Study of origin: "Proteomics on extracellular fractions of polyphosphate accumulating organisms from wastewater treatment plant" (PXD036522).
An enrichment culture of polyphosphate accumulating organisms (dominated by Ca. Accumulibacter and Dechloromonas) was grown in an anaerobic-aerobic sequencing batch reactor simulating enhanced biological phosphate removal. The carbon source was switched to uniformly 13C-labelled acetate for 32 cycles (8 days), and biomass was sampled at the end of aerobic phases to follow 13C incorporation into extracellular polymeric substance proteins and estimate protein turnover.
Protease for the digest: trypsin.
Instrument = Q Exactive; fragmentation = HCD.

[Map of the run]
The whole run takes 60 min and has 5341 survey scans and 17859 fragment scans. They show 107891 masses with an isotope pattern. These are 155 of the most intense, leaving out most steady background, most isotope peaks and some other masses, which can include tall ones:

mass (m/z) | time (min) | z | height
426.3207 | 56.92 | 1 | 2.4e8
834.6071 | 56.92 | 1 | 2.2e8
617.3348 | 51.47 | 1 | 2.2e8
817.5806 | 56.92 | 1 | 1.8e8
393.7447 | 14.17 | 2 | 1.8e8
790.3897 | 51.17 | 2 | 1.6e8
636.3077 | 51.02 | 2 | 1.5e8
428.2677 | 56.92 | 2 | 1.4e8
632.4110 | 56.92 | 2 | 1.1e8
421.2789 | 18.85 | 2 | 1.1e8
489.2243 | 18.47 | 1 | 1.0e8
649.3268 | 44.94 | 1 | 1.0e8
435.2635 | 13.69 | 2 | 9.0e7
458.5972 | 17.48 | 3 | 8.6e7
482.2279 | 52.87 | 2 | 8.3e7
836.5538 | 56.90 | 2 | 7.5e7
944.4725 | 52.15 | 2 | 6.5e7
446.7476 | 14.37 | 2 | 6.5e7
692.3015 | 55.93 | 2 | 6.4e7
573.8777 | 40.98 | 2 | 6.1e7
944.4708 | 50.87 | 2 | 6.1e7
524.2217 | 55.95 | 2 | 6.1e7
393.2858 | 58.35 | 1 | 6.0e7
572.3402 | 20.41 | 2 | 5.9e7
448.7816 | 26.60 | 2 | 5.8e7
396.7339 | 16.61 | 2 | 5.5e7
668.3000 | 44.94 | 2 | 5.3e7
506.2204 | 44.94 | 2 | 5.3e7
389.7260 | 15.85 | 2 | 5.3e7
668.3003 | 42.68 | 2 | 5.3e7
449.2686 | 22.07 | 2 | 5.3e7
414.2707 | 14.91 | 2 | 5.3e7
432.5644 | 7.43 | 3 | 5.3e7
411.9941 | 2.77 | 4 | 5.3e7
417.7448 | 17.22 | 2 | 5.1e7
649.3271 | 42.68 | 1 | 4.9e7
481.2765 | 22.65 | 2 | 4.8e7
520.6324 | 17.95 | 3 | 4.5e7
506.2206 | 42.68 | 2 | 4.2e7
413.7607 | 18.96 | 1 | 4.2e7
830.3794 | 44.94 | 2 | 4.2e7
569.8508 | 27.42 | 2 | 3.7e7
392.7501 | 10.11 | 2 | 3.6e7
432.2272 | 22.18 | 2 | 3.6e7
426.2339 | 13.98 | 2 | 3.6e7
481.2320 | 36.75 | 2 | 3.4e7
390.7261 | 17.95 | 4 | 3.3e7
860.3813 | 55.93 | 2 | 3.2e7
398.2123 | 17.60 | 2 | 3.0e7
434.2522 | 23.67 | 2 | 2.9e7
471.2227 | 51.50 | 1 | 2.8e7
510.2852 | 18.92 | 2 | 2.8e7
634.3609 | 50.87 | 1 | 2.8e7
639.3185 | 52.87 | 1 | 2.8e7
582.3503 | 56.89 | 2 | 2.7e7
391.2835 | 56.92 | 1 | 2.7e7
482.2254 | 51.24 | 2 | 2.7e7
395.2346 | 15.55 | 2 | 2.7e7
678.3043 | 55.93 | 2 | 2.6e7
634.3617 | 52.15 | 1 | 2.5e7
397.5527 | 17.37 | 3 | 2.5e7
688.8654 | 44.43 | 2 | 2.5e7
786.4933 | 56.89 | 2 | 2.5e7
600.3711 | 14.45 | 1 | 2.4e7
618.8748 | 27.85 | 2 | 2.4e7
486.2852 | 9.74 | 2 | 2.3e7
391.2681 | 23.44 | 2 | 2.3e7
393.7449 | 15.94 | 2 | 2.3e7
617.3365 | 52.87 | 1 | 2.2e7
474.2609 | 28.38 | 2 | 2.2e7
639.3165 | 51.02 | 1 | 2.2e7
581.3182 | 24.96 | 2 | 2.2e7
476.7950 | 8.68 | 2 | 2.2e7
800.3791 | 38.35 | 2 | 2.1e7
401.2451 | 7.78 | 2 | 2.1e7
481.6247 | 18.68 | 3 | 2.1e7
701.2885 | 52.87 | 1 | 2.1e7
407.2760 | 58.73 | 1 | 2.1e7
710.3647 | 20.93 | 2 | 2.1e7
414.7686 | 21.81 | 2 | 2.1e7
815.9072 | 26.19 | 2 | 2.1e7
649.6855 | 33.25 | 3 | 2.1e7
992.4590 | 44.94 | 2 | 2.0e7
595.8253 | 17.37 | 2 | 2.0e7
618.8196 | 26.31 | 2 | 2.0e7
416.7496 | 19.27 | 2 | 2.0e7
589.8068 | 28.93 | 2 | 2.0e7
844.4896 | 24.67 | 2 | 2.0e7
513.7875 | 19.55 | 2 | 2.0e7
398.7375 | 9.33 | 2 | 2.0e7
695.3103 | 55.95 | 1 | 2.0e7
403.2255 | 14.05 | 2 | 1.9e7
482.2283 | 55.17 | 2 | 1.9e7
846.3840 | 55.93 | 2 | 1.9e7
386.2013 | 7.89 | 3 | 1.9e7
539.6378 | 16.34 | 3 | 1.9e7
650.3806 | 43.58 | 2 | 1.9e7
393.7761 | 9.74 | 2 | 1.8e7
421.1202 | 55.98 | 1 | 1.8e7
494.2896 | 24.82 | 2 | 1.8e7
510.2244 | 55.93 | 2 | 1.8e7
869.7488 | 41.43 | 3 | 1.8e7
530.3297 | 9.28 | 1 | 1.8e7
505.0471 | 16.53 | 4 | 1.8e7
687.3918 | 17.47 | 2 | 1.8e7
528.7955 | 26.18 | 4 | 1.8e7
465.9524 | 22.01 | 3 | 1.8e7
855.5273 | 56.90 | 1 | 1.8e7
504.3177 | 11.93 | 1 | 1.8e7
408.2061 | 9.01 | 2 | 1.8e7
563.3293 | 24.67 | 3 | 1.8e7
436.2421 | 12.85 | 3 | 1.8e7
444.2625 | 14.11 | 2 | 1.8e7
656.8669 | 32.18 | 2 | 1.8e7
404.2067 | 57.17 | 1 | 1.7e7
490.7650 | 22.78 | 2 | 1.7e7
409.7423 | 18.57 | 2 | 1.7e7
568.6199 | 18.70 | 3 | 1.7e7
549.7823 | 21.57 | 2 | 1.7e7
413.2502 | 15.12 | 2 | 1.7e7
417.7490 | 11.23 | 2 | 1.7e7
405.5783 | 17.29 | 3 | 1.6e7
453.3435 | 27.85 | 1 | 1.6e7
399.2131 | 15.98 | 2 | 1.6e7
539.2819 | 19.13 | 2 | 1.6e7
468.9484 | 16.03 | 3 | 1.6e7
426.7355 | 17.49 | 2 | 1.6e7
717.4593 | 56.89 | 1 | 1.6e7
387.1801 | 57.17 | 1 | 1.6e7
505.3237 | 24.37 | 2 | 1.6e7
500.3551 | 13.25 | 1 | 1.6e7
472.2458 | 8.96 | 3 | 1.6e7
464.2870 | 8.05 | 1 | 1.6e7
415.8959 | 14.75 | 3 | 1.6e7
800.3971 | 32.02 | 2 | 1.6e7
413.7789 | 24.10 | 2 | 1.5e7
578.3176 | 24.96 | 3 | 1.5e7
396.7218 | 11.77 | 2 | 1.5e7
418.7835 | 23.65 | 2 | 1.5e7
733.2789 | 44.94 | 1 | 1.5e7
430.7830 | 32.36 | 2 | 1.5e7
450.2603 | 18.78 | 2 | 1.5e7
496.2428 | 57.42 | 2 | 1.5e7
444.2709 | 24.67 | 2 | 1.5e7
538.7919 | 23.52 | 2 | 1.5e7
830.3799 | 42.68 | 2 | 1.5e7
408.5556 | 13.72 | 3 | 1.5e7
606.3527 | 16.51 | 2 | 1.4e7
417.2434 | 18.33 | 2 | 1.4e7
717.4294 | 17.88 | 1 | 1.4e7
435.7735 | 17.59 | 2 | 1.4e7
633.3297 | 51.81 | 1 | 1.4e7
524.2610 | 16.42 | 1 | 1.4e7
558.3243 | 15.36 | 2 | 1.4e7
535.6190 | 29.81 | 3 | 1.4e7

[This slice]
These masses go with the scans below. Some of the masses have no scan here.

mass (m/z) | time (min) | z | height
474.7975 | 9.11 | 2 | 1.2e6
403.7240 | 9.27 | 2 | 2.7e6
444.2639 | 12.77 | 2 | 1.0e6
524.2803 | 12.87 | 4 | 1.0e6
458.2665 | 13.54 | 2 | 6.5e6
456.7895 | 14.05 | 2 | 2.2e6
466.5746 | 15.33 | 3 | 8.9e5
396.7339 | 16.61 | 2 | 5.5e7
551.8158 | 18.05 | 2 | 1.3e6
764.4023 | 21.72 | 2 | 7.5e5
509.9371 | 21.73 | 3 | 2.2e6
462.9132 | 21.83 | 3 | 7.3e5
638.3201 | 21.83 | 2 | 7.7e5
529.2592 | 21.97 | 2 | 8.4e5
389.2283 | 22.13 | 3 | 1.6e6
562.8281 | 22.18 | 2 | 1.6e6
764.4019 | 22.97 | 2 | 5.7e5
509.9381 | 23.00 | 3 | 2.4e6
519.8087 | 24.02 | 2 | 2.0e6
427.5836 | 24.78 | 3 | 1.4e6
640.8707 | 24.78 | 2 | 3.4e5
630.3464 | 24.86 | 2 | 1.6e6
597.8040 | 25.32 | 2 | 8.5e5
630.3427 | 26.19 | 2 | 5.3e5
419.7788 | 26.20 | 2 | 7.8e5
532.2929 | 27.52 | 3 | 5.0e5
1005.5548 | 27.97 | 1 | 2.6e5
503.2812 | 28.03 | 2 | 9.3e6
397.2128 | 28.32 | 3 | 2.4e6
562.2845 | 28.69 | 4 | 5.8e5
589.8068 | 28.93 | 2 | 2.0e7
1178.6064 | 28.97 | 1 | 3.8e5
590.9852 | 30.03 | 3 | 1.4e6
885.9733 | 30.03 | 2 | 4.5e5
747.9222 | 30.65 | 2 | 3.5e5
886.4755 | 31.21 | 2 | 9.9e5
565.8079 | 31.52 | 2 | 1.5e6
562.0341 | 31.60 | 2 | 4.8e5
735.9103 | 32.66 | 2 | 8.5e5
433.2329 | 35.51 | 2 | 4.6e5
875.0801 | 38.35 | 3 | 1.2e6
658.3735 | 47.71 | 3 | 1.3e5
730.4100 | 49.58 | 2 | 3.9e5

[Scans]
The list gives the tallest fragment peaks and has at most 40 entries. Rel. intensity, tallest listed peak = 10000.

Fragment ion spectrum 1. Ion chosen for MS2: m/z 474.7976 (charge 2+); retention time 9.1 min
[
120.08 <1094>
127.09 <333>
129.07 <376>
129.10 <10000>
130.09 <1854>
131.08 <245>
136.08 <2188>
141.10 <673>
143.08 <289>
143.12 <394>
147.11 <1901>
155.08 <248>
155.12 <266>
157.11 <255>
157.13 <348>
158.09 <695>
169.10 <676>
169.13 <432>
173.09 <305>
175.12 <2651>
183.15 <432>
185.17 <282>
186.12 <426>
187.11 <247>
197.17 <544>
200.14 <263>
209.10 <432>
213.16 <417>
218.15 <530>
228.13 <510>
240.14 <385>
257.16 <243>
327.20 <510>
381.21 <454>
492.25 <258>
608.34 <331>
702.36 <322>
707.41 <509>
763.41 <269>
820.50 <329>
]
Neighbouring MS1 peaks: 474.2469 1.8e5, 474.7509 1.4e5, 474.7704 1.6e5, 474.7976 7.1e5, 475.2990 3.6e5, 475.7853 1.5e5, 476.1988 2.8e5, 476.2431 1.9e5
Explained peaks: 147.11 (y1) | 218.15 (y2) | 381.21 (y3) | 608.34 (y5) | 707.41 (y6) | 820.50 (y7) | 129.10 (y1-H2O) | 130.09 (y1-NH3) | 200.14 (y2-H2O) | 492.25 (y4-NH3) | 327.20 (int. VVQ) | 136.08 (Imm-Y)
Best candidate: KLVVQYAK
Posterior probability: 0.98
Alternative assignments: n/a

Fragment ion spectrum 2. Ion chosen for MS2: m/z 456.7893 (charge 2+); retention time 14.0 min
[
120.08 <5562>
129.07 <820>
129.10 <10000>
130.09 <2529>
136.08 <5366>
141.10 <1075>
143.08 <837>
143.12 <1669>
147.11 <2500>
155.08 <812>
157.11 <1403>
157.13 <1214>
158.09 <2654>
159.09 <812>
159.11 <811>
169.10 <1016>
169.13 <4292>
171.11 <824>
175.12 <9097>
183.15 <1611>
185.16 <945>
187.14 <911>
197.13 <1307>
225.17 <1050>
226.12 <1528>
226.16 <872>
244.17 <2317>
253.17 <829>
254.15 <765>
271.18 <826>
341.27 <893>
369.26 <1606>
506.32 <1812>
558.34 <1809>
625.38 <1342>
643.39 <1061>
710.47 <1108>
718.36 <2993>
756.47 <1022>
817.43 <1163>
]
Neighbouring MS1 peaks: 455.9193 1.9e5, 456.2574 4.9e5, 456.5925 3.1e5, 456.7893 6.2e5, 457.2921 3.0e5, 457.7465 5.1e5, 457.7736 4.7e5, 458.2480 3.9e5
Explained peaks: 175.12 (y1) | 643.39 (y5) | 756.47 (y6) | 625.38 (b5) | 157.11 (y1-H2O) | 158.09 (y1-NH3) | 271.18 (y2-NH3) | 253.17 (b2-NH3)
Best candidate: RINQLIR
Posterior probability: 0.99
Alternative assignments: n/a

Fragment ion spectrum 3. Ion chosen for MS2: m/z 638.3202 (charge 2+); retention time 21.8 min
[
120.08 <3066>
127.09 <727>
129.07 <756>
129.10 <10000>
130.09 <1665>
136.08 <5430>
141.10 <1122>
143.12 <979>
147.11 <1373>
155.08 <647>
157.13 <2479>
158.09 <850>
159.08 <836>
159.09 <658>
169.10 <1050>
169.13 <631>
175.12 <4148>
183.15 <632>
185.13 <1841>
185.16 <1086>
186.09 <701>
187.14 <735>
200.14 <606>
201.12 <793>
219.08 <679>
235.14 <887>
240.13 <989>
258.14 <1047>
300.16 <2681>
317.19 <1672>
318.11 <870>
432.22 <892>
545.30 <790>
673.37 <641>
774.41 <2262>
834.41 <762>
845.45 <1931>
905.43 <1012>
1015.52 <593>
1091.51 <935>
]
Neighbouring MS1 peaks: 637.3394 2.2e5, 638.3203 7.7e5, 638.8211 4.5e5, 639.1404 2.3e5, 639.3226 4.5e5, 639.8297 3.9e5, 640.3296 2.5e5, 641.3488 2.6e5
Explained peaks: 175.12 (y1) | 317.19 (y3) | 432.22 (y4) | 545.30 (y5) | 673.37 (y6) | 774.41 (y7) | 845.45 (y8) | 1091.51 (y10) | 185.13 (b2) | 300.16 (b3) | 158.09 (y1-NH3) | 157.13 (a2) | 318.11 (int. ADM)
Best candidate: LADMATQIDAAR
Posterior probability: 0.99
Alternative assignments: n/a

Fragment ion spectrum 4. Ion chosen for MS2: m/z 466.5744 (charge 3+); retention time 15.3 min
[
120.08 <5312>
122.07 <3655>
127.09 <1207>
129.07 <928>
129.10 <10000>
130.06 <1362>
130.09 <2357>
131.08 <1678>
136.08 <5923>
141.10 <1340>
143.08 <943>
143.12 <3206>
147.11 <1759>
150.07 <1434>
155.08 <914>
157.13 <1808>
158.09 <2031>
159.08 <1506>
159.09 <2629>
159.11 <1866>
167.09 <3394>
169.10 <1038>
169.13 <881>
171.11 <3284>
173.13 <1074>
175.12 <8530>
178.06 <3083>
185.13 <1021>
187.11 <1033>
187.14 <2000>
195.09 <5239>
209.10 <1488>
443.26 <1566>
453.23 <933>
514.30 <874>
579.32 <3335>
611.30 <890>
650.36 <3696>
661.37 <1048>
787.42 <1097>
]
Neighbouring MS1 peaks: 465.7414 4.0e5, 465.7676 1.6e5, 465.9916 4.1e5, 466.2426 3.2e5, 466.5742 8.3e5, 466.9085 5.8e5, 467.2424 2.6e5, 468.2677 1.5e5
Explained peaks: 175.12 (y1) | 579.32 (y4) | 650.36 (y5) | 787.42 (y6) | 159.08 (b2) | 611.30 (b6) | 158.09 (y1-NH3) | 131.08 (a2) | 453.23 (int. HAML) | 136.08 (Imm-Y)
Best candidate: TGHAMLHALYQR
Posterior probability: 0.90
Alternative assignments: n/a

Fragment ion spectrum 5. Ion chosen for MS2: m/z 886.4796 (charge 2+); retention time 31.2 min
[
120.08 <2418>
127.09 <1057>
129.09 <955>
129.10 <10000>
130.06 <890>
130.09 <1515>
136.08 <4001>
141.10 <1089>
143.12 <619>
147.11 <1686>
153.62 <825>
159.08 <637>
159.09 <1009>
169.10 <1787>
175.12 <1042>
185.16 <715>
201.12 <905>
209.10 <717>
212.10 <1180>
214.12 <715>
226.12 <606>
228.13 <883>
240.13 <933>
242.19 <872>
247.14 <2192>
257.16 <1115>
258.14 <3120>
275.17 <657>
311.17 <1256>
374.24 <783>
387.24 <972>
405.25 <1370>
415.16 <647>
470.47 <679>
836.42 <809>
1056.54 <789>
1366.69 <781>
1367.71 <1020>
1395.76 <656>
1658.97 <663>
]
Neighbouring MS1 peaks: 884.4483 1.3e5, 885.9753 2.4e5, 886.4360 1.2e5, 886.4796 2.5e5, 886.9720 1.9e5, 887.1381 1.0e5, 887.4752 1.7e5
Explained peaks: 147.11 (y1) | 275.17 (y2) | 374.24 (y3) | 1056.54 (y9) | 1366.69 (y12) | 242.19 (b2) | 405.25 (b3) | 129.10 (y1-H2O) | 130.09 (y1-NH3) | 257.16 (y2-H2O) | 258.14 (y2-NH3) | 387.24 (b3-H2O) | 311.17 (int. PNV) | 120.08 (Imm-F) | 136.08 (Imm-Y)
Best candidate: KLYPNVDFYSGIVQK picked at isotope +1
Posterior probability: 0.90
Alternative assignments: n/a

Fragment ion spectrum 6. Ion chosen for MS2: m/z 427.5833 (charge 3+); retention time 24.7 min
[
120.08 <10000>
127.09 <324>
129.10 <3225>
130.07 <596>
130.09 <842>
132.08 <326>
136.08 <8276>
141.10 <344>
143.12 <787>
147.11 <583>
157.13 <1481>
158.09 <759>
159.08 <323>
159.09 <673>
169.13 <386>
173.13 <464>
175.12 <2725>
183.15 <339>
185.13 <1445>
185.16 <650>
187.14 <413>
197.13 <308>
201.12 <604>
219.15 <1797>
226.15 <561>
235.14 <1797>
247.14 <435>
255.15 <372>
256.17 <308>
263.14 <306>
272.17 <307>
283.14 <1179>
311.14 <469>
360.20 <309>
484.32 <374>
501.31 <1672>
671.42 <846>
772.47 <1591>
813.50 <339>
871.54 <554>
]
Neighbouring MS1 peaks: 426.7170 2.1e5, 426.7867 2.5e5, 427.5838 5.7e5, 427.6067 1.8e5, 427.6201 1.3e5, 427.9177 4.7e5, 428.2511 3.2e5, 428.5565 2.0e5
Explained peaks: 175.12 (y1) | 501.31 (y4) | 671.42 (y6) | 772.47 (y7) | 871.54 (y8) | 263.14 (b2) | 158.09 (y1-NH3) | 235.14 (a2) | 159.08 (int. TG) | 173.13 (int. VT-CO) | 201.12 (int. VT) | 219.15 (int. FV-CO) | 226.15 (int. PK) | 247.14 (int. FV) | 283.14 (int. YF-CO) | 311.14 (int. YF) | 120.08 (Imm-F) | 136.08 (Imm-Y)
Best candidate: VYFVTGLPKTR
Posterior probability: 0.99
Alternative assignments: n/a

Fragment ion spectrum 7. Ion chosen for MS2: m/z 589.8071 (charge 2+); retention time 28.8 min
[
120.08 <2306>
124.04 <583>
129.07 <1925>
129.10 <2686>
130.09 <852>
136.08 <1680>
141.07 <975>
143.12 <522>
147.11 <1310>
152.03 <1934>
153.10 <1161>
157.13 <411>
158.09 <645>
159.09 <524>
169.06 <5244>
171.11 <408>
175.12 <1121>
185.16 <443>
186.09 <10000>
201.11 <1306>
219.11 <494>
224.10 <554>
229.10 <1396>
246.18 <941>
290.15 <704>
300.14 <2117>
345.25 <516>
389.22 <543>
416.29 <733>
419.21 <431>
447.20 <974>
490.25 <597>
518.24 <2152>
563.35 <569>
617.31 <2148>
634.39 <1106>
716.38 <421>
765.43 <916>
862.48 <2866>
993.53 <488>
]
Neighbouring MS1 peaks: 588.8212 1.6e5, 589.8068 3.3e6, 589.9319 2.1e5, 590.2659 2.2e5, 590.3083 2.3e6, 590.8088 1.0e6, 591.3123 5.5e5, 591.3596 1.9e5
Explained peaks: 147.11 (y1) | 246.18 (y2) | 345.25 (y3) | 416.29 (y4) | 563.35 (y5) | 634.39 (y6) | 765.43 (y7) | 862.48 (y8) | 993.53 (y9) | 186.09 (b2) | 129.10 (y1-H2O) | 130.09 (y1-NH3) | 169.06 (b2-NH3) | 158.09 (a2) | 143.12 (int. AV-CO) | 171.11 (int. AV) | 201.11 (int. MP-CO) | 219.11 (int. AF) | 229.10 (int. MP) | 290.15 (int. AFA) | 300.14 (int. PMA) | 389.22 (int. AFAV) | 447.20 (int. PMAF) | 518.24 (int. PMAFA) | 617.31 (int. PMAFAV) | 120.08 (Imm-F)
Best candidate: GQMPMAFAVVK
Posterior probability: 0.99
Alternative assignments: n/a

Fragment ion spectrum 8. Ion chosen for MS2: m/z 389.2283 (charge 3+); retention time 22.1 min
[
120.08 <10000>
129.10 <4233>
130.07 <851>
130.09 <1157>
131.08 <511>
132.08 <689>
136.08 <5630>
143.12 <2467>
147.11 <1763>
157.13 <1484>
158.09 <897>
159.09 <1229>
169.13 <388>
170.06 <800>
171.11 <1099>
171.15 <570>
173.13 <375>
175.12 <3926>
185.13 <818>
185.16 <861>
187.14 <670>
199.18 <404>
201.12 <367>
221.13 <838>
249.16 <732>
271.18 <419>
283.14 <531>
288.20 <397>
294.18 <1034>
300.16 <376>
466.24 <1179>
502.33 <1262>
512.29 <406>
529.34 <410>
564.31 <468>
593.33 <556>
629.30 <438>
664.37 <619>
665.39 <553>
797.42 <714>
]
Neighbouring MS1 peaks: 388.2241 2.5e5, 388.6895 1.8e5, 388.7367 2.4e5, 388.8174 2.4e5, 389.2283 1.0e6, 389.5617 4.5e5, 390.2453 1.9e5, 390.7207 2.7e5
Explained peaks: 175.12 (y1) | 512.29 (y4) | 797.42 (y7) | 171.11 (b2) | 158.09 (y1-NH3) | 143.12 (a2)
Best candidate: VAVVGDILHSR
Posterior probability: 0.90
Alternative assignments: n/a

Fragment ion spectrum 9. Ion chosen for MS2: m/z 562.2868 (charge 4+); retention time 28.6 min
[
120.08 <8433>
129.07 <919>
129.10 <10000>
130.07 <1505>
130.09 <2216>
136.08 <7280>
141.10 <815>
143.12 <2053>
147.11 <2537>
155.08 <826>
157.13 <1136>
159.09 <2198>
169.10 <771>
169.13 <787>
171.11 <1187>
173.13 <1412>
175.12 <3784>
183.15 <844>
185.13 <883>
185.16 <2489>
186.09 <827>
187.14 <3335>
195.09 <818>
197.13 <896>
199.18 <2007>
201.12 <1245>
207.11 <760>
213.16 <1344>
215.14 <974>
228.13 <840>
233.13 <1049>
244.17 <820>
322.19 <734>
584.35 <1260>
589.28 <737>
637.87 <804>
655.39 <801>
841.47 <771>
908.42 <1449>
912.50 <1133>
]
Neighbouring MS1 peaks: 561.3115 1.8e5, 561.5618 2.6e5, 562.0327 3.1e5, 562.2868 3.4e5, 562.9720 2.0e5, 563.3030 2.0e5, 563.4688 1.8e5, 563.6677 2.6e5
Explained peaks: 147.11 (y1) | 589.28 (b5) | 129.10 (y1-H2O) | 130.09 (y1-NH3) | 136.08 (Imm-Y)
Best candidate: KMPTMVQAGQYSSIYHYLK picked at isotope +1
Posterior probability: 0.40
Alternative assignments: n/a

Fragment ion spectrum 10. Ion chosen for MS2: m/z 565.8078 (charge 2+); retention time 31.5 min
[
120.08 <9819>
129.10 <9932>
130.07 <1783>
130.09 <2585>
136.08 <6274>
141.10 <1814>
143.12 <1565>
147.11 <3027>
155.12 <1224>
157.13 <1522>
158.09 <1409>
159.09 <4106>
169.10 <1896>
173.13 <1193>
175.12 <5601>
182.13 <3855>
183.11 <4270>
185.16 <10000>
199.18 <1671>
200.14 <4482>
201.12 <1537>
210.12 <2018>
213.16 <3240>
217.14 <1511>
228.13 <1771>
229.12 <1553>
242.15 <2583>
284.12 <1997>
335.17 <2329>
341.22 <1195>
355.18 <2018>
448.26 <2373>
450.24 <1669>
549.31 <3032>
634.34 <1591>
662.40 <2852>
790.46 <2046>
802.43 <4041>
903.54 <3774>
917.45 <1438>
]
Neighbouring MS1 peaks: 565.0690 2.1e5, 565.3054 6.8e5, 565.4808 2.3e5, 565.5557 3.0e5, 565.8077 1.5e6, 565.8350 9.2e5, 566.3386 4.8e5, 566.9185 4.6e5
Explained peaks: 147.11 (y1) | 335.17 (y3) | 448.26 (y4) | 634.34 (y5) | 802.43 (y7) | 917.45 (y8) | 213.16 (b2) | 129.10 (y1-H2O) | 130.09 (y1-NH3) | 185.16 (a2) | 284.12 (int. DPA) | 355.18 (int. PAW) | 159.09 (Imm-W)
Best candidate: VLDPAWIGMK picked at isotope +1
Posterior probability: 0.99
Alternative assignments: n/a

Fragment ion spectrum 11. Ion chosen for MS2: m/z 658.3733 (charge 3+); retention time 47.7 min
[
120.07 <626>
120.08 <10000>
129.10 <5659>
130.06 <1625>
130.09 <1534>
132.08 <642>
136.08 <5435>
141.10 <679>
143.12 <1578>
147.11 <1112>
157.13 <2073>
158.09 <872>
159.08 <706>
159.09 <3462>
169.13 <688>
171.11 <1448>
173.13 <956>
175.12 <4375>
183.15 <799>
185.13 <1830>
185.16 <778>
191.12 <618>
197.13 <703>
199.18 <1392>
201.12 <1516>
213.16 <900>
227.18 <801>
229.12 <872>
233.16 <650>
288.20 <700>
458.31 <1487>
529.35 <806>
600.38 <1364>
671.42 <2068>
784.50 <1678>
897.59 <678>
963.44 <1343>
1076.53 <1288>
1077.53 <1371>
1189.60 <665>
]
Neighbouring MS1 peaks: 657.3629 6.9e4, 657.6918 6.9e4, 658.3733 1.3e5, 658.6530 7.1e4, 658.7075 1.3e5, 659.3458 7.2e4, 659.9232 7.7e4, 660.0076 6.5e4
Explained peaks: 175.12 (y1) | 288.20 (y2) | 458.31 (y4) | 529.35 (y5) | 600.38 (y6) | 671.42 (y7) | 784.50 (y8) | 897.59 (y9) | 963.44 (b9) | 1076.53 (b10) | 1189.60 (b11) | 158.09 (y1-NH3) | 136.08 (Imm-Y) | 1077.53 (b10 13C)
Best candidate: KLDAGEYDAIILAAAGLIR
Posterior probability: 0.99
Alternative assignments: n/a

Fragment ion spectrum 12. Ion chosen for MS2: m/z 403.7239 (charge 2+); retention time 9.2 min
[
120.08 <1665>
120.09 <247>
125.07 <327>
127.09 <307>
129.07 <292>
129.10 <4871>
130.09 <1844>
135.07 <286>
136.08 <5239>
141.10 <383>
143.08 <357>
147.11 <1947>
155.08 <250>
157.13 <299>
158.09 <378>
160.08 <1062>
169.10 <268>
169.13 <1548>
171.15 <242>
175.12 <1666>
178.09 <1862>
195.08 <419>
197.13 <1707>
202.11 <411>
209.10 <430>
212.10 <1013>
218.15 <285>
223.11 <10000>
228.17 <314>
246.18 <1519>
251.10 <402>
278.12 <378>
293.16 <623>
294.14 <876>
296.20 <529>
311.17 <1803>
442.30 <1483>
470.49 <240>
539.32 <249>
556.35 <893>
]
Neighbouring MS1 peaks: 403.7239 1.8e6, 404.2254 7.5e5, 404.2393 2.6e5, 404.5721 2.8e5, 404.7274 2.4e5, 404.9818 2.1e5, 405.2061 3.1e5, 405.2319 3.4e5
Explained peaks: 147.11 (y1) | 246.18 (y2) | 442.30 (y4) | 556.35 (y5) | 251.10 (b2) | 129.10 (y1-H2O) | 130.09 (y1-NH3) | 228.17 (y2-H2O) | 539.32 (y5-NH3) | 223.11 (a2) | 169.13 (int. PV-CO) | 197.13 (int. PV) | 212.10 (int. NP) | 278.12 (int. YN) | 296.20 (int. PVV) | 311.17 (int. NPV) | 136.08 (Imm-Y)
Best candidate: SYNPVVK
Posterior probability: 0.55
Alternative assignments: n/a

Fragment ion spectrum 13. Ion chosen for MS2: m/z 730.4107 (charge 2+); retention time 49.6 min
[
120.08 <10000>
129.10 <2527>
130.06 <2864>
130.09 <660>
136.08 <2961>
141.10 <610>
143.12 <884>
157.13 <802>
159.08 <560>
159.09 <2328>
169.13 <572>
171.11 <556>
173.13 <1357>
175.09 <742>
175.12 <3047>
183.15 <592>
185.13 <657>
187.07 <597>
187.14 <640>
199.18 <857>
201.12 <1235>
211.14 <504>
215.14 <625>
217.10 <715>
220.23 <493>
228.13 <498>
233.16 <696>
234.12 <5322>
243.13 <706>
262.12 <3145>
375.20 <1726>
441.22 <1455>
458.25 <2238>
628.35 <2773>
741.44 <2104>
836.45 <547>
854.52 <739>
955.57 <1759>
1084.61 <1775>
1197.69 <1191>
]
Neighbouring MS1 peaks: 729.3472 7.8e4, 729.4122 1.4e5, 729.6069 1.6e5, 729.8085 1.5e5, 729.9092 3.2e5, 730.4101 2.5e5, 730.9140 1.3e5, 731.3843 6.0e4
Explained peaks: 175.12 (y1) | 458.25 (y3) | 628.35 (y5) | 741.44 (y6) | 854.52 (y7) | 955.57 (y8) | 1084.61 (y9) | 1197.69 (y10) | 262.12 (b2) | 375.20 (b3) | 441.22 (y3-NH3) | 234.12 (a2) | 143.12 (int. IG-CO) | 171.11 (int. IG) | 183.15 (int. LP-CO) | 187.14 (int. TL-CO) | 211.14 (int. LP) | 215.14 (int. TL) | 243.13 (int. IE) | 120.08 (Imm-F) | 159.09 (Imm-W)
Best candidate: NFIETLIGLPWR picked at isotope +1
Posterior probability: 0.99
Alternative assignments: n/a

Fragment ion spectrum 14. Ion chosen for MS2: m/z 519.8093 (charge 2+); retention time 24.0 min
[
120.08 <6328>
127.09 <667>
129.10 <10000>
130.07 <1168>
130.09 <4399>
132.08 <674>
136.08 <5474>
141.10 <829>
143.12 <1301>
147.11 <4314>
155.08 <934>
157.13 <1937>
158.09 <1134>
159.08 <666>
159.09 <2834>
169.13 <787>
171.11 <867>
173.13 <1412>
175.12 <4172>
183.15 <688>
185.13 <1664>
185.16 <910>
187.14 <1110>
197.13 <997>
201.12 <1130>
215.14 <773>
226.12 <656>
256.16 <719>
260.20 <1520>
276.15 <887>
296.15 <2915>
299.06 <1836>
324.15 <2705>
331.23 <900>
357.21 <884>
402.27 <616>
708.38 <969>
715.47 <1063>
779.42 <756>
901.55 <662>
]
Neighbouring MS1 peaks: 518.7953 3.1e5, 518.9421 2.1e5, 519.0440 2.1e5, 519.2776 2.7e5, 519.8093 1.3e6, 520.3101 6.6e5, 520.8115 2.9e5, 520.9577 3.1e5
Explained peaks: 147.11 (y1) | 260.20 (y2) | 331.23 (y3) | 402.27 (y4) | 715.47 (y7) | 901.55 (y8) | 324.15 (b2) | 708.38 (b6) | 779.42 (b7) | 129.10 (y1-H2O) | 130.09 (y1-NH3) | 296.15 (a2) | 256.16 (int. LAA) | 357.21 (int. TLAA) | 159.09 (Imm-W)
Best candidate: HWVTLAALK
Posterior probability: 0.99
Alternative assignments: n/a

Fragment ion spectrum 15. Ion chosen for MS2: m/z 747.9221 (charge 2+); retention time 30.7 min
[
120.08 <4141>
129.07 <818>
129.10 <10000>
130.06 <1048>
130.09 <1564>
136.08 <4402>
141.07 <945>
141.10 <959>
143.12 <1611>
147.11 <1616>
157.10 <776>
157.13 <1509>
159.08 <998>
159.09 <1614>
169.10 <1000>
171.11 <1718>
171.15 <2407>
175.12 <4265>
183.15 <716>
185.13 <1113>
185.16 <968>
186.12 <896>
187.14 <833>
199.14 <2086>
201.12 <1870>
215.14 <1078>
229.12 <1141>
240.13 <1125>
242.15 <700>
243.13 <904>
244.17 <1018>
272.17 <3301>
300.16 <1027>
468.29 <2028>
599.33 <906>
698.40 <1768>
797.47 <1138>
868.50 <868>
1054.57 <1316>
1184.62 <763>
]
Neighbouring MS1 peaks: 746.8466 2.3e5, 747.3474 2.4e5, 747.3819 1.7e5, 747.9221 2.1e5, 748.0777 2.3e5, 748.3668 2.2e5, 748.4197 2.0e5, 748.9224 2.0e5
Explained peaks: 175.12 (y1) | 468.29 (y4) | 599.33 (y5) | 698.40 (y6) | 797.47 (y7) | 868.50 (y8) | 1054.57 (y10) | 199.14 (b2) | 171.15 (a2) | 300.16 (int. IEG)
Best candidate: VVIEGEAVVMPPVR
Posterior probability: 0.99
Alternative assignments: n/a

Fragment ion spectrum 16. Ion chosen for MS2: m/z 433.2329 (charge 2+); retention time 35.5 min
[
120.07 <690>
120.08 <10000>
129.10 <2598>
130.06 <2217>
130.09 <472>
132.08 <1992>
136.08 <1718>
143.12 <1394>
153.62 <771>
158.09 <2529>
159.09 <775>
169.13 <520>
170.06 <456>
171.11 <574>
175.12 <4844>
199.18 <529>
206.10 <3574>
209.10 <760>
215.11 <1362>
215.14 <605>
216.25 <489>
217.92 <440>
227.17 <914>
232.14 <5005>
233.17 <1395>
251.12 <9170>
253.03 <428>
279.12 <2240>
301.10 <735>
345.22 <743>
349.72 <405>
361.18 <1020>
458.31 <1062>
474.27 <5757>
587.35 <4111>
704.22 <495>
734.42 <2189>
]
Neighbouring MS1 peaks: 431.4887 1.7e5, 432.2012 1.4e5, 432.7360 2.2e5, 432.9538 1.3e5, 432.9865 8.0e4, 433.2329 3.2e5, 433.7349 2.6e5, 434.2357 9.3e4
Explained peaks: 175.12 (y1) | 232.14 (y2) | 361.18 (y3) | 474.27 (y4) | 587.35 (y5) | 734.42 (y6) | 279.12 (b2) | 158.09 (y1-NH3) | 215.11 (y2-NH3) | 251.12 (a2) | 199.18 (int. IL-CO) | 227.17 (int. IL) | 120.08 (Imm-F)
Best candidate: MFILEGR
Posterior probability: 0.99
Alternative assignments: n/a

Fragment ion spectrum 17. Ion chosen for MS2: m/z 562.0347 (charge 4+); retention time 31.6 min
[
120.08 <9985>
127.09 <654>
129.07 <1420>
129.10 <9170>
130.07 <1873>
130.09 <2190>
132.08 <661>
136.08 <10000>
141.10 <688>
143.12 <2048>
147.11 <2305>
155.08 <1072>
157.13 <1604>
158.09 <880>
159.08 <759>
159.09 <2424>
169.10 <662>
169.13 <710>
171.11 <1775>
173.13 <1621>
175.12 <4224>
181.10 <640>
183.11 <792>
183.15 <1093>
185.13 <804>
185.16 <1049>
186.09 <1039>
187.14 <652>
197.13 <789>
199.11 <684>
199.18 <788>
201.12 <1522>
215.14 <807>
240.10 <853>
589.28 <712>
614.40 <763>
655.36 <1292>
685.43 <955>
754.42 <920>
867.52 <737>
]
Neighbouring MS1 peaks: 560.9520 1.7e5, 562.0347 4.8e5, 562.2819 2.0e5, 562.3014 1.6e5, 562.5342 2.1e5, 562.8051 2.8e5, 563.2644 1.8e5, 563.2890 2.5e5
Explained peaks: 147.11 (y1) | 589.28 (b5) | 129.10 (y1-H2O) | 130.09 (y1-NH3) | 136.08 (Imm-Y)
Best candidate: KMPTMVQAGQYSSIYHYLK
Posterior probability: 0.45
Alternative assignments: n/a

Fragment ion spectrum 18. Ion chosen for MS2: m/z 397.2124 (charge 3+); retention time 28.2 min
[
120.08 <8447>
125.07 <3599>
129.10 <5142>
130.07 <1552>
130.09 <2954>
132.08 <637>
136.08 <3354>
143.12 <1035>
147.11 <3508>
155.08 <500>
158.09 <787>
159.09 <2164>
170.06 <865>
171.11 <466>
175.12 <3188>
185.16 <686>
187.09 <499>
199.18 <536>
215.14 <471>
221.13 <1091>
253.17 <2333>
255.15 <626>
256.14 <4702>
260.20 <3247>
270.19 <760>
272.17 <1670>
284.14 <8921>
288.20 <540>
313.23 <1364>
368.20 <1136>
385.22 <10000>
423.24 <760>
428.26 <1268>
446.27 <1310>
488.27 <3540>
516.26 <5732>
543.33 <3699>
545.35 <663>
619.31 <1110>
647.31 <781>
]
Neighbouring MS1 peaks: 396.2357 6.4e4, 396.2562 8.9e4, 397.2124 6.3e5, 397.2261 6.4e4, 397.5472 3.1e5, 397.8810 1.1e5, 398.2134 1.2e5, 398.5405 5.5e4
Explained peaks: 147.11 (y1) | 260.20 (y2) | 446.27 (y3) | 543.33 (y4) | 270.19 (b2) | 385.22 (b3) | 516.26 (b4) | 129.10 (y1-H2O) | 130.09 (y1-NH3) | 428.26 (y3-H2O) | 253.17 (b2-NH3) | 368.20 (b3-NH3) | 488.27 (a4) | 159.09 (Imm-W)
Best candidate: LRDMMPWIK
Posterior probability: 0.99
Alternative assignments: n/a

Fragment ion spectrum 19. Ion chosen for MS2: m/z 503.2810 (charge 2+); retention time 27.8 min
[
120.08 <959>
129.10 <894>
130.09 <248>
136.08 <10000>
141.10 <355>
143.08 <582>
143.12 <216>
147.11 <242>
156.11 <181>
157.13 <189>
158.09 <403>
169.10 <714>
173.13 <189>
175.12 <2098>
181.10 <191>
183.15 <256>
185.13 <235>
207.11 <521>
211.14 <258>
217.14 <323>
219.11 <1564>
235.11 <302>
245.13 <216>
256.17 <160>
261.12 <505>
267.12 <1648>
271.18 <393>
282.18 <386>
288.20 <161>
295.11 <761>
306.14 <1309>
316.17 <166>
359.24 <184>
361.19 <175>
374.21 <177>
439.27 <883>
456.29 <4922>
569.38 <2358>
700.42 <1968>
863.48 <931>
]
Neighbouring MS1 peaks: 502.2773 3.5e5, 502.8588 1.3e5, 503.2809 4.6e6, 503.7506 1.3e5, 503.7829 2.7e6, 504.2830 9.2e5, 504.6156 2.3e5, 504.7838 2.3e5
Explained peaks: 175.12 (y1) | 288.20 (y2) | 359.24 (y3) | 456.29 (y4) | 569.38 (y5) | 700.42 (y6) | 863.48 (y7) | 143.08 (b2) | 306.14 (b3) | 158.09 (y1-NH3) | 271.18 (y2-NH3) | 439.27 (y4-NH3) | 141.10 (int. PA-CO) | 157.13 (int. AL-CO) | 169.10 (int. PA) | 183.15 (int. LP-CO) | 185.13 (int. AL) | 207.11 (int. AY-CO) | 211.14 (int. LP) | 217.14 (int. ML-CO) | 235.11 (int. AY) | 245.13 (int. ML) | 267.12 (int. YM-CO) | 282.18 (int. LPA) | 295.11 (int. YM) | 136.08 (Imm-Y)
Best candidate: AAYMLPALR
Posterior probability: 0.99
Alternative assignments: n/a

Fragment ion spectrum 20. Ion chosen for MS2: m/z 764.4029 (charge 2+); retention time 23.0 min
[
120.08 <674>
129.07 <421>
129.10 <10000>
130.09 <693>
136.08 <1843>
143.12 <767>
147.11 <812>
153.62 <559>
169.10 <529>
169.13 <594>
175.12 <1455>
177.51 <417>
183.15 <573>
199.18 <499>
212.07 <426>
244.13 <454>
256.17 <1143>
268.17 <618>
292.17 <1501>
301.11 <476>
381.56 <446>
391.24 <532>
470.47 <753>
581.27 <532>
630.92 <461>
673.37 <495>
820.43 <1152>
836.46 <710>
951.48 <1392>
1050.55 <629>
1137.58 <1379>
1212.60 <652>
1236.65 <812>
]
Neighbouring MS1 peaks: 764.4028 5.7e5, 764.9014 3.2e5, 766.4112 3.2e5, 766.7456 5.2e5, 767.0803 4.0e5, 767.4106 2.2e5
Explained peaks: 175.12 (y1) | 673.37 (y7) | 820.43 (y8) | 951.48 (y9) | 1050.55 (y10) | 1137.58 (y11) | 1236.65 (y12) | 292.17 (b2) | 391.24 (b3) | 244.13 (int. TAA) | 120.08 (Imm-F) | 136.08 (Imm-Y)
Best candidate: YKVSVMFSAPTAAR
Posterior probability: 0.99
Alternative assignments: n/a

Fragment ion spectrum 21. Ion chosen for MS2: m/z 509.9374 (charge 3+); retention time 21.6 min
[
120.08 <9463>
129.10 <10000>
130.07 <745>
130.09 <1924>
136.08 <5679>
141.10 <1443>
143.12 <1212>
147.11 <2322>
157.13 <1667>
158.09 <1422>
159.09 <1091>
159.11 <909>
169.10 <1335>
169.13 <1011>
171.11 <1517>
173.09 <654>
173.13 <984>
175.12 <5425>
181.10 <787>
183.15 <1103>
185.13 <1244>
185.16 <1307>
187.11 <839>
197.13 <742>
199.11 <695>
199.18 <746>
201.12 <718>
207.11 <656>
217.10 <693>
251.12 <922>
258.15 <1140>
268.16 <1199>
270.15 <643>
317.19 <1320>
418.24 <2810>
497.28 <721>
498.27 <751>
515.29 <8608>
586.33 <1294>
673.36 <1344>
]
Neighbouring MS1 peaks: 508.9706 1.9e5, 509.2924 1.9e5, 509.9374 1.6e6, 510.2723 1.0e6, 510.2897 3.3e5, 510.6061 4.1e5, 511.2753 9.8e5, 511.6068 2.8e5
Explained peaks: 175.12 (y1) | 317.19 (y3) | 418.24 (y4) | 515.29 (y5) | 258.15 (y5++) | 586.33 (y6) | 673.36 (y7) | 158.09 (y1-NH3) | 497.28 (y5-H2O) | 498.27 (y5-NH3) | 141.10 (int. AP-CO) | 159.11 (int. VS-CO) | 169.10 (int. AP) | 171.11 (int. PT-CO) | 173.09 (int. TA) | 181.10 (int. PT-H2O) | 187.11 (int. VS) | 199.11 (int. PT) | 270.15 (int. APT) | 120.08 (Imm-F) | 136.08 (Imm-Y)
Best candidate: YKVSVMFSAPTAAR
Posterior probability: 0.90
Alternative assignments: n/a

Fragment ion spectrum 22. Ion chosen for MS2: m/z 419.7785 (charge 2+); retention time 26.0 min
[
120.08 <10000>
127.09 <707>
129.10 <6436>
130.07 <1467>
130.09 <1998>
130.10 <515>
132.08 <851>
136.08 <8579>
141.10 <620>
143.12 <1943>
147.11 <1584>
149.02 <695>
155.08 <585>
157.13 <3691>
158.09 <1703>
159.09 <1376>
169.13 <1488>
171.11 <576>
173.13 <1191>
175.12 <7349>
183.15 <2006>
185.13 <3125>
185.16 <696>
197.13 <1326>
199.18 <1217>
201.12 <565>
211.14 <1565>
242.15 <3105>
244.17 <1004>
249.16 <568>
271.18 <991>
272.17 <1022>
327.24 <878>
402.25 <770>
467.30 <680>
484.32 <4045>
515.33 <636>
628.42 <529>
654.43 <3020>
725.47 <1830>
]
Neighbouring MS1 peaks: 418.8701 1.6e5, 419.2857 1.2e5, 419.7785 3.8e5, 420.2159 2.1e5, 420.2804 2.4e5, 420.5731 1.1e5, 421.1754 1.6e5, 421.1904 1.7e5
Explained peaks: 175.12 (y1) | 402.25 (y4) | 515.33 (y5) | 628.42 (y6) | 725.47 (y7) | 211.14 (b2) | 158.09 (y1-NH3) | 183.15 (a2)
Best candidate: LPLLGAVR
Posterior probability: 0.90
Alternative assignments: n/a

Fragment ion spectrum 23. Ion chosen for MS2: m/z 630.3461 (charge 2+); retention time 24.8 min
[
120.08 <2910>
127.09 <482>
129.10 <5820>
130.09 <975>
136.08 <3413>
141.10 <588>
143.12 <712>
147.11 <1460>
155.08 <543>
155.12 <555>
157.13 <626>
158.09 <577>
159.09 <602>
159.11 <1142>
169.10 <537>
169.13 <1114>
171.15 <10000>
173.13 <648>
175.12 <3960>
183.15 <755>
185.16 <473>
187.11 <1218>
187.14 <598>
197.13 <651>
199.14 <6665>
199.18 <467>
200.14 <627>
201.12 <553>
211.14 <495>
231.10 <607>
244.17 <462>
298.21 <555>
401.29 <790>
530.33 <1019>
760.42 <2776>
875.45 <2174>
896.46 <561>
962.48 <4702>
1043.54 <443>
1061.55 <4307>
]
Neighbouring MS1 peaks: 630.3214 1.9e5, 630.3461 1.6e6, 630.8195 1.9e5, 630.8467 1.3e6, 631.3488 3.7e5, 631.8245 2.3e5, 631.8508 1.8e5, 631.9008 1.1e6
Explained peaks: 175.12 (y1) | 401.29 (y3) | 530.33 (y4) | 760.42 (y6) | 875.45 (y7) | 962.48 (y8) | 1061.55 (y9) | 199.14 (b2) | 298.21 (b3) | 158.09 (y1-NH3) | 1043.54 (y9-H2O) | 171.15 (a2) | 159.11 (int. VS-CO) | 169.10 (int. VS-H2O) | 187.11 (int. VS) | 231.10 (int. TE)
Best candidate: VVVSDTEELLR
Posterior probability: 0.99
Alternative assignments: n/a

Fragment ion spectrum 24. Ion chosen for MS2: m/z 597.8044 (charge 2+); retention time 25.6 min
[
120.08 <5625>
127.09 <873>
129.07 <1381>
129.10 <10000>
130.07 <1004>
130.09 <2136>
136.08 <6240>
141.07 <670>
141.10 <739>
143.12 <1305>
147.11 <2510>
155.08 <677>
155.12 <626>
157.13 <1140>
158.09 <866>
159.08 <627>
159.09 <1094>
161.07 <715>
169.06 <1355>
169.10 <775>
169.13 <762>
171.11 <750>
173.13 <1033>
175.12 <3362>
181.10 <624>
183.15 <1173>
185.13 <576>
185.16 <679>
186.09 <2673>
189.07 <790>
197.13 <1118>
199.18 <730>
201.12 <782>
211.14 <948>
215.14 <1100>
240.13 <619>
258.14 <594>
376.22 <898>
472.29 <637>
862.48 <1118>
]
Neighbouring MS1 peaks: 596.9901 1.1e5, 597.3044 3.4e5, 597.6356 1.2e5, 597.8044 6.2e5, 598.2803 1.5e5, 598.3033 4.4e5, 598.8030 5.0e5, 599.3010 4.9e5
Against scan 7, this peptide measures about 15.99 Da heavier. Shared peaks include scan 7's b2, y1 and y8.
Explained peaks: 147.11 (y1) | 862.48 (y8) | 186.09 (b2) | 129.10 (y1-H2O) | 130.09 (y1-NH3) | 169.06 (b2-NH3) | 158.09 (a2) | 120.08 (Imm-F)
Best candidate: GQM(ox)PMAFAVVK
Posterior probability: 0.80
Alternative assignments: GQMPM(ox)AFAVVK (0.10)
The site of the modification is ambiguous.

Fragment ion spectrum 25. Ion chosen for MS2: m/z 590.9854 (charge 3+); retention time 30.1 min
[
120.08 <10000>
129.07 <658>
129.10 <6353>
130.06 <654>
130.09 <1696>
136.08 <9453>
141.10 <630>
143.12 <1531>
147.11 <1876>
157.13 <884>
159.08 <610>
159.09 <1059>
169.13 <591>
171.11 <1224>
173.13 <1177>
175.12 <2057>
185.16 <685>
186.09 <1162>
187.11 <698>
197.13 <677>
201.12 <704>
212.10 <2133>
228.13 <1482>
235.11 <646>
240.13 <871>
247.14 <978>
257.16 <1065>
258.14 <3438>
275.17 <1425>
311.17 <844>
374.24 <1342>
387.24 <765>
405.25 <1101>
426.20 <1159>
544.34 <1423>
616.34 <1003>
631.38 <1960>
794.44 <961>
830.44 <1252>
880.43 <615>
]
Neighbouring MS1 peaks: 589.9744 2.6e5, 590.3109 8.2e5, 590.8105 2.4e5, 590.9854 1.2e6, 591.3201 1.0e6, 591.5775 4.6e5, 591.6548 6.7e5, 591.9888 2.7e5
Explained peaks: 147.11 (y1) | 275.17 (y2) | 374.24 (y3) | 544.34 (y5) | 631.38 (y6) | 794.44 (y7) | 405.25 (b3) | 616.34 (b5) | 830.44 (b7) | 129.10 (y1-H2O) | 130.09 (y1-NH3) | 257.16 (y2-H2O) | 258.14 (y2-NH3) | 387.24 (b3-H2O) | 143.12 (int. GI-CO) | 171.11 (int. GI) | 212.10 (int. PN) | 228.13 (int. VQ) | 311.17 (int. PNV) | 426.20 (int. PNVD) | 120.08 (Imm-F) | 136.08 (Imm-Y)
Best candidate: KLYPNVDFYSGIVQK
Posterior probability: 0.99
Alternative assignments: n/a

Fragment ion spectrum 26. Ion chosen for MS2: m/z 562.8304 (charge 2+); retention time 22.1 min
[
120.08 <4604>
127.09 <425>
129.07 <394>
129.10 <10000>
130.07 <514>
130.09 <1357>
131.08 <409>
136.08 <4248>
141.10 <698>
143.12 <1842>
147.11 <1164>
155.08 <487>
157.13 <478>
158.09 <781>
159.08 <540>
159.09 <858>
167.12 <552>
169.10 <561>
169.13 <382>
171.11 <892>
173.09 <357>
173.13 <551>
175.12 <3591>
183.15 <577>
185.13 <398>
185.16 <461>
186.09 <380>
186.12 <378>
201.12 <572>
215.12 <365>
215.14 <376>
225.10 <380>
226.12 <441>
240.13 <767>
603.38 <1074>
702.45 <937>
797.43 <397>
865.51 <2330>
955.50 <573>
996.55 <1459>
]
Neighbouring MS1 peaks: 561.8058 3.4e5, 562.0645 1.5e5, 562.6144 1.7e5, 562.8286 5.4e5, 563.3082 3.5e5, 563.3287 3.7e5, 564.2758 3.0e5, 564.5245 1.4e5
Explained peaks: 175.12 (y1) | 603.38 (y5) | 702.45 (y6) | 865.51 (y7) | 996.55 (y8) | 158.09 (y1-NH3) | 136.08 (Imm-Y)
Best candidate: KMYVTTLLR
Posterior probability: 0.99
Alternative assignments: n/a

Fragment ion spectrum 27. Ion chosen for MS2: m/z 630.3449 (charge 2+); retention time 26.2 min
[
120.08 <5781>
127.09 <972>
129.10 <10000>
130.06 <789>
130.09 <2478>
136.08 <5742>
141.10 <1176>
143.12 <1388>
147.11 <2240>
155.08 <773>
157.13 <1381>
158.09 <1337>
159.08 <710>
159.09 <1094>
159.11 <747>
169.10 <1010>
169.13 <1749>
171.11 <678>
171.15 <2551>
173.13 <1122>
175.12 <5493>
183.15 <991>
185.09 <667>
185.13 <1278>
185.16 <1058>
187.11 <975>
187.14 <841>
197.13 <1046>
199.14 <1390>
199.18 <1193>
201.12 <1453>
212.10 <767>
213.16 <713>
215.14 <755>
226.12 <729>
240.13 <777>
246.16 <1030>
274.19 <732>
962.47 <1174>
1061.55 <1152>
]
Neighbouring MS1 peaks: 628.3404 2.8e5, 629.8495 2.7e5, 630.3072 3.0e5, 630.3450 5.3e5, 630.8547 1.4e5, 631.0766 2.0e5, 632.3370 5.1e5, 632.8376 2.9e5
The same precursor as scan 23. Recurring here: scan 23's b2, y1, y8 and y9.
Explained peaks: 175.12 (y1) | 962.47 (y8) | 1061.55 (y9) | 199.14 (b2) | 158.09 (y1-NH3) | 171.15 (a2)
Best candidate: VVVSDTEELLR
Posterior probability: 0.90
Alternative assignments: n/a

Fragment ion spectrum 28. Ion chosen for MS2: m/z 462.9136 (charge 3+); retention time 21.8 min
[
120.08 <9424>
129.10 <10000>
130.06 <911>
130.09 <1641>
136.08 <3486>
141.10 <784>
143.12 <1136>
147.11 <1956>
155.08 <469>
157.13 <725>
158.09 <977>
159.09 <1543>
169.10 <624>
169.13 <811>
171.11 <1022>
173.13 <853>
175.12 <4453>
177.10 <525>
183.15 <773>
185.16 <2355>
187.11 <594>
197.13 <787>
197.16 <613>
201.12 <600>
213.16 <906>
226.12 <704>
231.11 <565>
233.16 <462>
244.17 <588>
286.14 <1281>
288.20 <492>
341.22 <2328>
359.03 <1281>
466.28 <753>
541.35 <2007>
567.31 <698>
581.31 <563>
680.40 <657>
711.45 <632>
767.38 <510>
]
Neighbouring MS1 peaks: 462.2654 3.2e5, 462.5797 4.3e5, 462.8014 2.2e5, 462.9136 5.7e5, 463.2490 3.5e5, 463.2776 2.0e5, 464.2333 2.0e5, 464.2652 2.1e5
Explained peaks: 175.12 (y1) | 466.28 (y3) | 581.31 (y4) | 767.38 (y5) | 158.09 (y1-NH3) | 120.08 (Imm-F) | 136.08 (Imm-Y) | 159.09 (Imm-W)
Best candidate: KIFTEWDKYR picked at isotope +1
Posterior probability: 0.85
Alternative assignments: n/a

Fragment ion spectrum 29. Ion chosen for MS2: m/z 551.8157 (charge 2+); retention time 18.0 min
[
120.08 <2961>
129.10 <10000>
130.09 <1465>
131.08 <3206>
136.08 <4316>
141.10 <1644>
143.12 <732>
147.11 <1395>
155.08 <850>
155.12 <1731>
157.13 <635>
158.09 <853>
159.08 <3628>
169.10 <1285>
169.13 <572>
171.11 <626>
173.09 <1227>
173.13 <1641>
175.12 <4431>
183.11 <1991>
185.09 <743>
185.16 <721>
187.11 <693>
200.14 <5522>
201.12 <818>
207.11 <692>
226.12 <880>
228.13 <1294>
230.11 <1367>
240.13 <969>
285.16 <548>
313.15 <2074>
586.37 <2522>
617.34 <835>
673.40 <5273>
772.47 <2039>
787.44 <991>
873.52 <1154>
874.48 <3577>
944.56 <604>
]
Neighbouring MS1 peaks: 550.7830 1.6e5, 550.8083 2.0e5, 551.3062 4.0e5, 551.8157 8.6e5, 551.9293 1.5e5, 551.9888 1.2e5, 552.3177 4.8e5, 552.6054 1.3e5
Explained peaks: 175.12 (y1) | 586.37 (y6) | 673.40 (y7) | 772.47 (y8) | 873.52 (y9) | 944.56 (y10) | 159.08 (b2) | 230.11 (b3) | 158.09 (y1-NH3) | 313.15 (b4-H2O) | 131.08 (a2) | 228.13 (int. GGL)
Best candidate: SAATVSGGLALR
Posterior probability: 0.99
Alternative assignments: n/a

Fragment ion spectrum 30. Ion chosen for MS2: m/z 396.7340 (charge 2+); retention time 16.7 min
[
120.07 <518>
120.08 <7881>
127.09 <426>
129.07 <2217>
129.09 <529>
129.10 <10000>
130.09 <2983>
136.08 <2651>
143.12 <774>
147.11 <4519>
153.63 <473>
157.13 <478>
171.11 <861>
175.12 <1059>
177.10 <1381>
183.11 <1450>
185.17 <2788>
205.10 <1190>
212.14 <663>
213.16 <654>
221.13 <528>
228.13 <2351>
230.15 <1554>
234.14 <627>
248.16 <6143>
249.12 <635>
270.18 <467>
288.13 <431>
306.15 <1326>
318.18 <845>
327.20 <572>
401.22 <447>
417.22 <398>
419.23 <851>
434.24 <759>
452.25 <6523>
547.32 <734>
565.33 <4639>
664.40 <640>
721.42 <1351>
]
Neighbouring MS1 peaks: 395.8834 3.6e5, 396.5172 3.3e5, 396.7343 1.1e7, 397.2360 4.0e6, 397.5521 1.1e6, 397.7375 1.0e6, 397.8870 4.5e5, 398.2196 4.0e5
Explained peaks: 147.11 (y1) | 248.16 (y2) | 452.25 (y4) | 565.33 (y5) | 664.40 (y6) | 721.42 (y7) | 129.07 (b2) | 228.13 (b3) | 129.10 (y1-H2O) | 130.09 (y1-NH3) | 230.15 (y2-H2O) | 434.24 (y4-H2O) | 547.32 (y5-H2O) | 143.12 (int. IG-CO) | 171.11 (int. IG) | 177.10 (int. GF-CO) | 185.17 (int. VI-CO) | 205.10 (int. GF) | 213.16 (int. VI) | 221.13 (int. FT-CO) | 249.12 (int. FT) | 270.18 (int. GVI) | 288.13 (int. GFT-H2O) | 306.15 (int. GFT) | 318.18 (int. IGF) | 327.20 (int. GVIG) | 419.23 (int. IGFT) | 120.08 (Imm-F)
Best candidate: AGVIGFTK
Posterior probability: 0.60
Alternative assignments: AGVLGFTK (0.35)
Leucine and isoleucine cannot be told apart here.

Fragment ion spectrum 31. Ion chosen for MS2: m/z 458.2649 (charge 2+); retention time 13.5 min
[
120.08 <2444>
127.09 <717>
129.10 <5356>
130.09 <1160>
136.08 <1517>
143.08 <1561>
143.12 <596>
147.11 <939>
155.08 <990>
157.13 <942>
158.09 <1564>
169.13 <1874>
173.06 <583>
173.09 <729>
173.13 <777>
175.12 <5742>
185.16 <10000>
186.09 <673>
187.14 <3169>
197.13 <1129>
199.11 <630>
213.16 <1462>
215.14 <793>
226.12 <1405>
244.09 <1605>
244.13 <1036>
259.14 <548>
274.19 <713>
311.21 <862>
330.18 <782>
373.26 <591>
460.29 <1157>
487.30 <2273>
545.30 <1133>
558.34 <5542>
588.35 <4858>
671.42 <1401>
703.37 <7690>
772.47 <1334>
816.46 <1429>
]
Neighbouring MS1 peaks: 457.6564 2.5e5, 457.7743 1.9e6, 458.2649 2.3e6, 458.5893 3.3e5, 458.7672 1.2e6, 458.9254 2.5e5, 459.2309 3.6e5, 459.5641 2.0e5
Explained peaks: 175.12 (y1) | 460.29 (y4) | 588.35 (y6) | 703.37 (y7) | 816.46 (y8) | 213.16 (b2) | 158.09 (y1-NH3) | 259.14 (y2-NH3) | 330.18 (y3-NH3) | 185.16 (a2) | 155.08 (int. AT-H2O) | 173.06 (int. DG) | 173.09 (int. AT) | 244.09 (int. DGA)
Best candidate: VIDGALATR
Posterior probability: 0.99
Alternative assignments: n/a

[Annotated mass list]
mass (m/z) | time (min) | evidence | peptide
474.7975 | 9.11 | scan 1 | KLVVQYAK
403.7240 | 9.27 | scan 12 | SYNPVVK (uncertain)
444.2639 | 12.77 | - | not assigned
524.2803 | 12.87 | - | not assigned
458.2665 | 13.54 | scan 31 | VIDGALATR
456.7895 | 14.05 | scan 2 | RINQLIR
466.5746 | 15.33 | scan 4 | TGHAMLHALYQR
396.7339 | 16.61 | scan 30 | AGVIGFTK (I or L uncertain)
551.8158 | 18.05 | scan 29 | SAATVSGGLALR
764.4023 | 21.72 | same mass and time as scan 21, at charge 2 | YKVSVMFSAPTAAR
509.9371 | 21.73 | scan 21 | YKVSVMFSAPTAAR
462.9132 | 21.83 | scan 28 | KIFTEWDKYR picked at isotope +1
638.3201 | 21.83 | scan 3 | LADMATQIDAAR
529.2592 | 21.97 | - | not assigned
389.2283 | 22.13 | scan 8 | VAVVGDILHSR
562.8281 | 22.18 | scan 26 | KMYVTTLLR
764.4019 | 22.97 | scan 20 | YKVSVMFSAPTAAR
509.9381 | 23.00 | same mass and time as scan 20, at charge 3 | YKVSVMFSAPTAAR
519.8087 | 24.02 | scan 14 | HWVTLAALK
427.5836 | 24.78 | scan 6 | VYFVTGLPKTR
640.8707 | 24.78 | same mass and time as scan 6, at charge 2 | VYFVTGLPKTR
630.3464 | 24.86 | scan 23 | VVVSDTEELLR
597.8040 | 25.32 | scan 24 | GQM(ox)PMAFAVVK (site uncertain)
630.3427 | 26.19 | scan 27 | VVVSDTEELLR
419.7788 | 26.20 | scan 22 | LPLLGAVR
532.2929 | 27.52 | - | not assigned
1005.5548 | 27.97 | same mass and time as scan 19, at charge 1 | AAYMLPALR
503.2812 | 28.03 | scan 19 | AAYMLPALR
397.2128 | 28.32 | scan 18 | LRDMMPWIK
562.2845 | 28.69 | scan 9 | KMPTMVQAGQYSSIYHYLK picked at isotope +1 (only a guess)
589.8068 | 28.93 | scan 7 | GQMPMAFAVVK
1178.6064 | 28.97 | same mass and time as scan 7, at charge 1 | GQMPMAFAVVK
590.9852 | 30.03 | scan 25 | KLYPNVDFYSGIVQK
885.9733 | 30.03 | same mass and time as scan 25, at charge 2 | KLYPNVDFYSGIVQK
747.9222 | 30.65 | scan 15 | VVIEGEAVVMPPVR
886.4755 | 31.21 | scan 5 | KLYPNVDFYSGIVQK picked at isotope +1
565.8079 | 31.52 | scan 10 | VLDPAWIGMK picked at isotope +1
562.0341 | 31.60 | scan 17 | KMPTMVQAGQYSSIYHYLK (only a guess)
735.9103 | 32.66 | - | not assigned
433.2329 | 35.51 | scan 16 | MFILEGR
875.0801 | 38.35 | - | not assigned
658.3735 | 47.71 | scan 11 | KLDAGEYDAIILAAAGLIR
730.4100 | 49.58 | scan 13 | NFIETLIGLPWR picked at isotope +1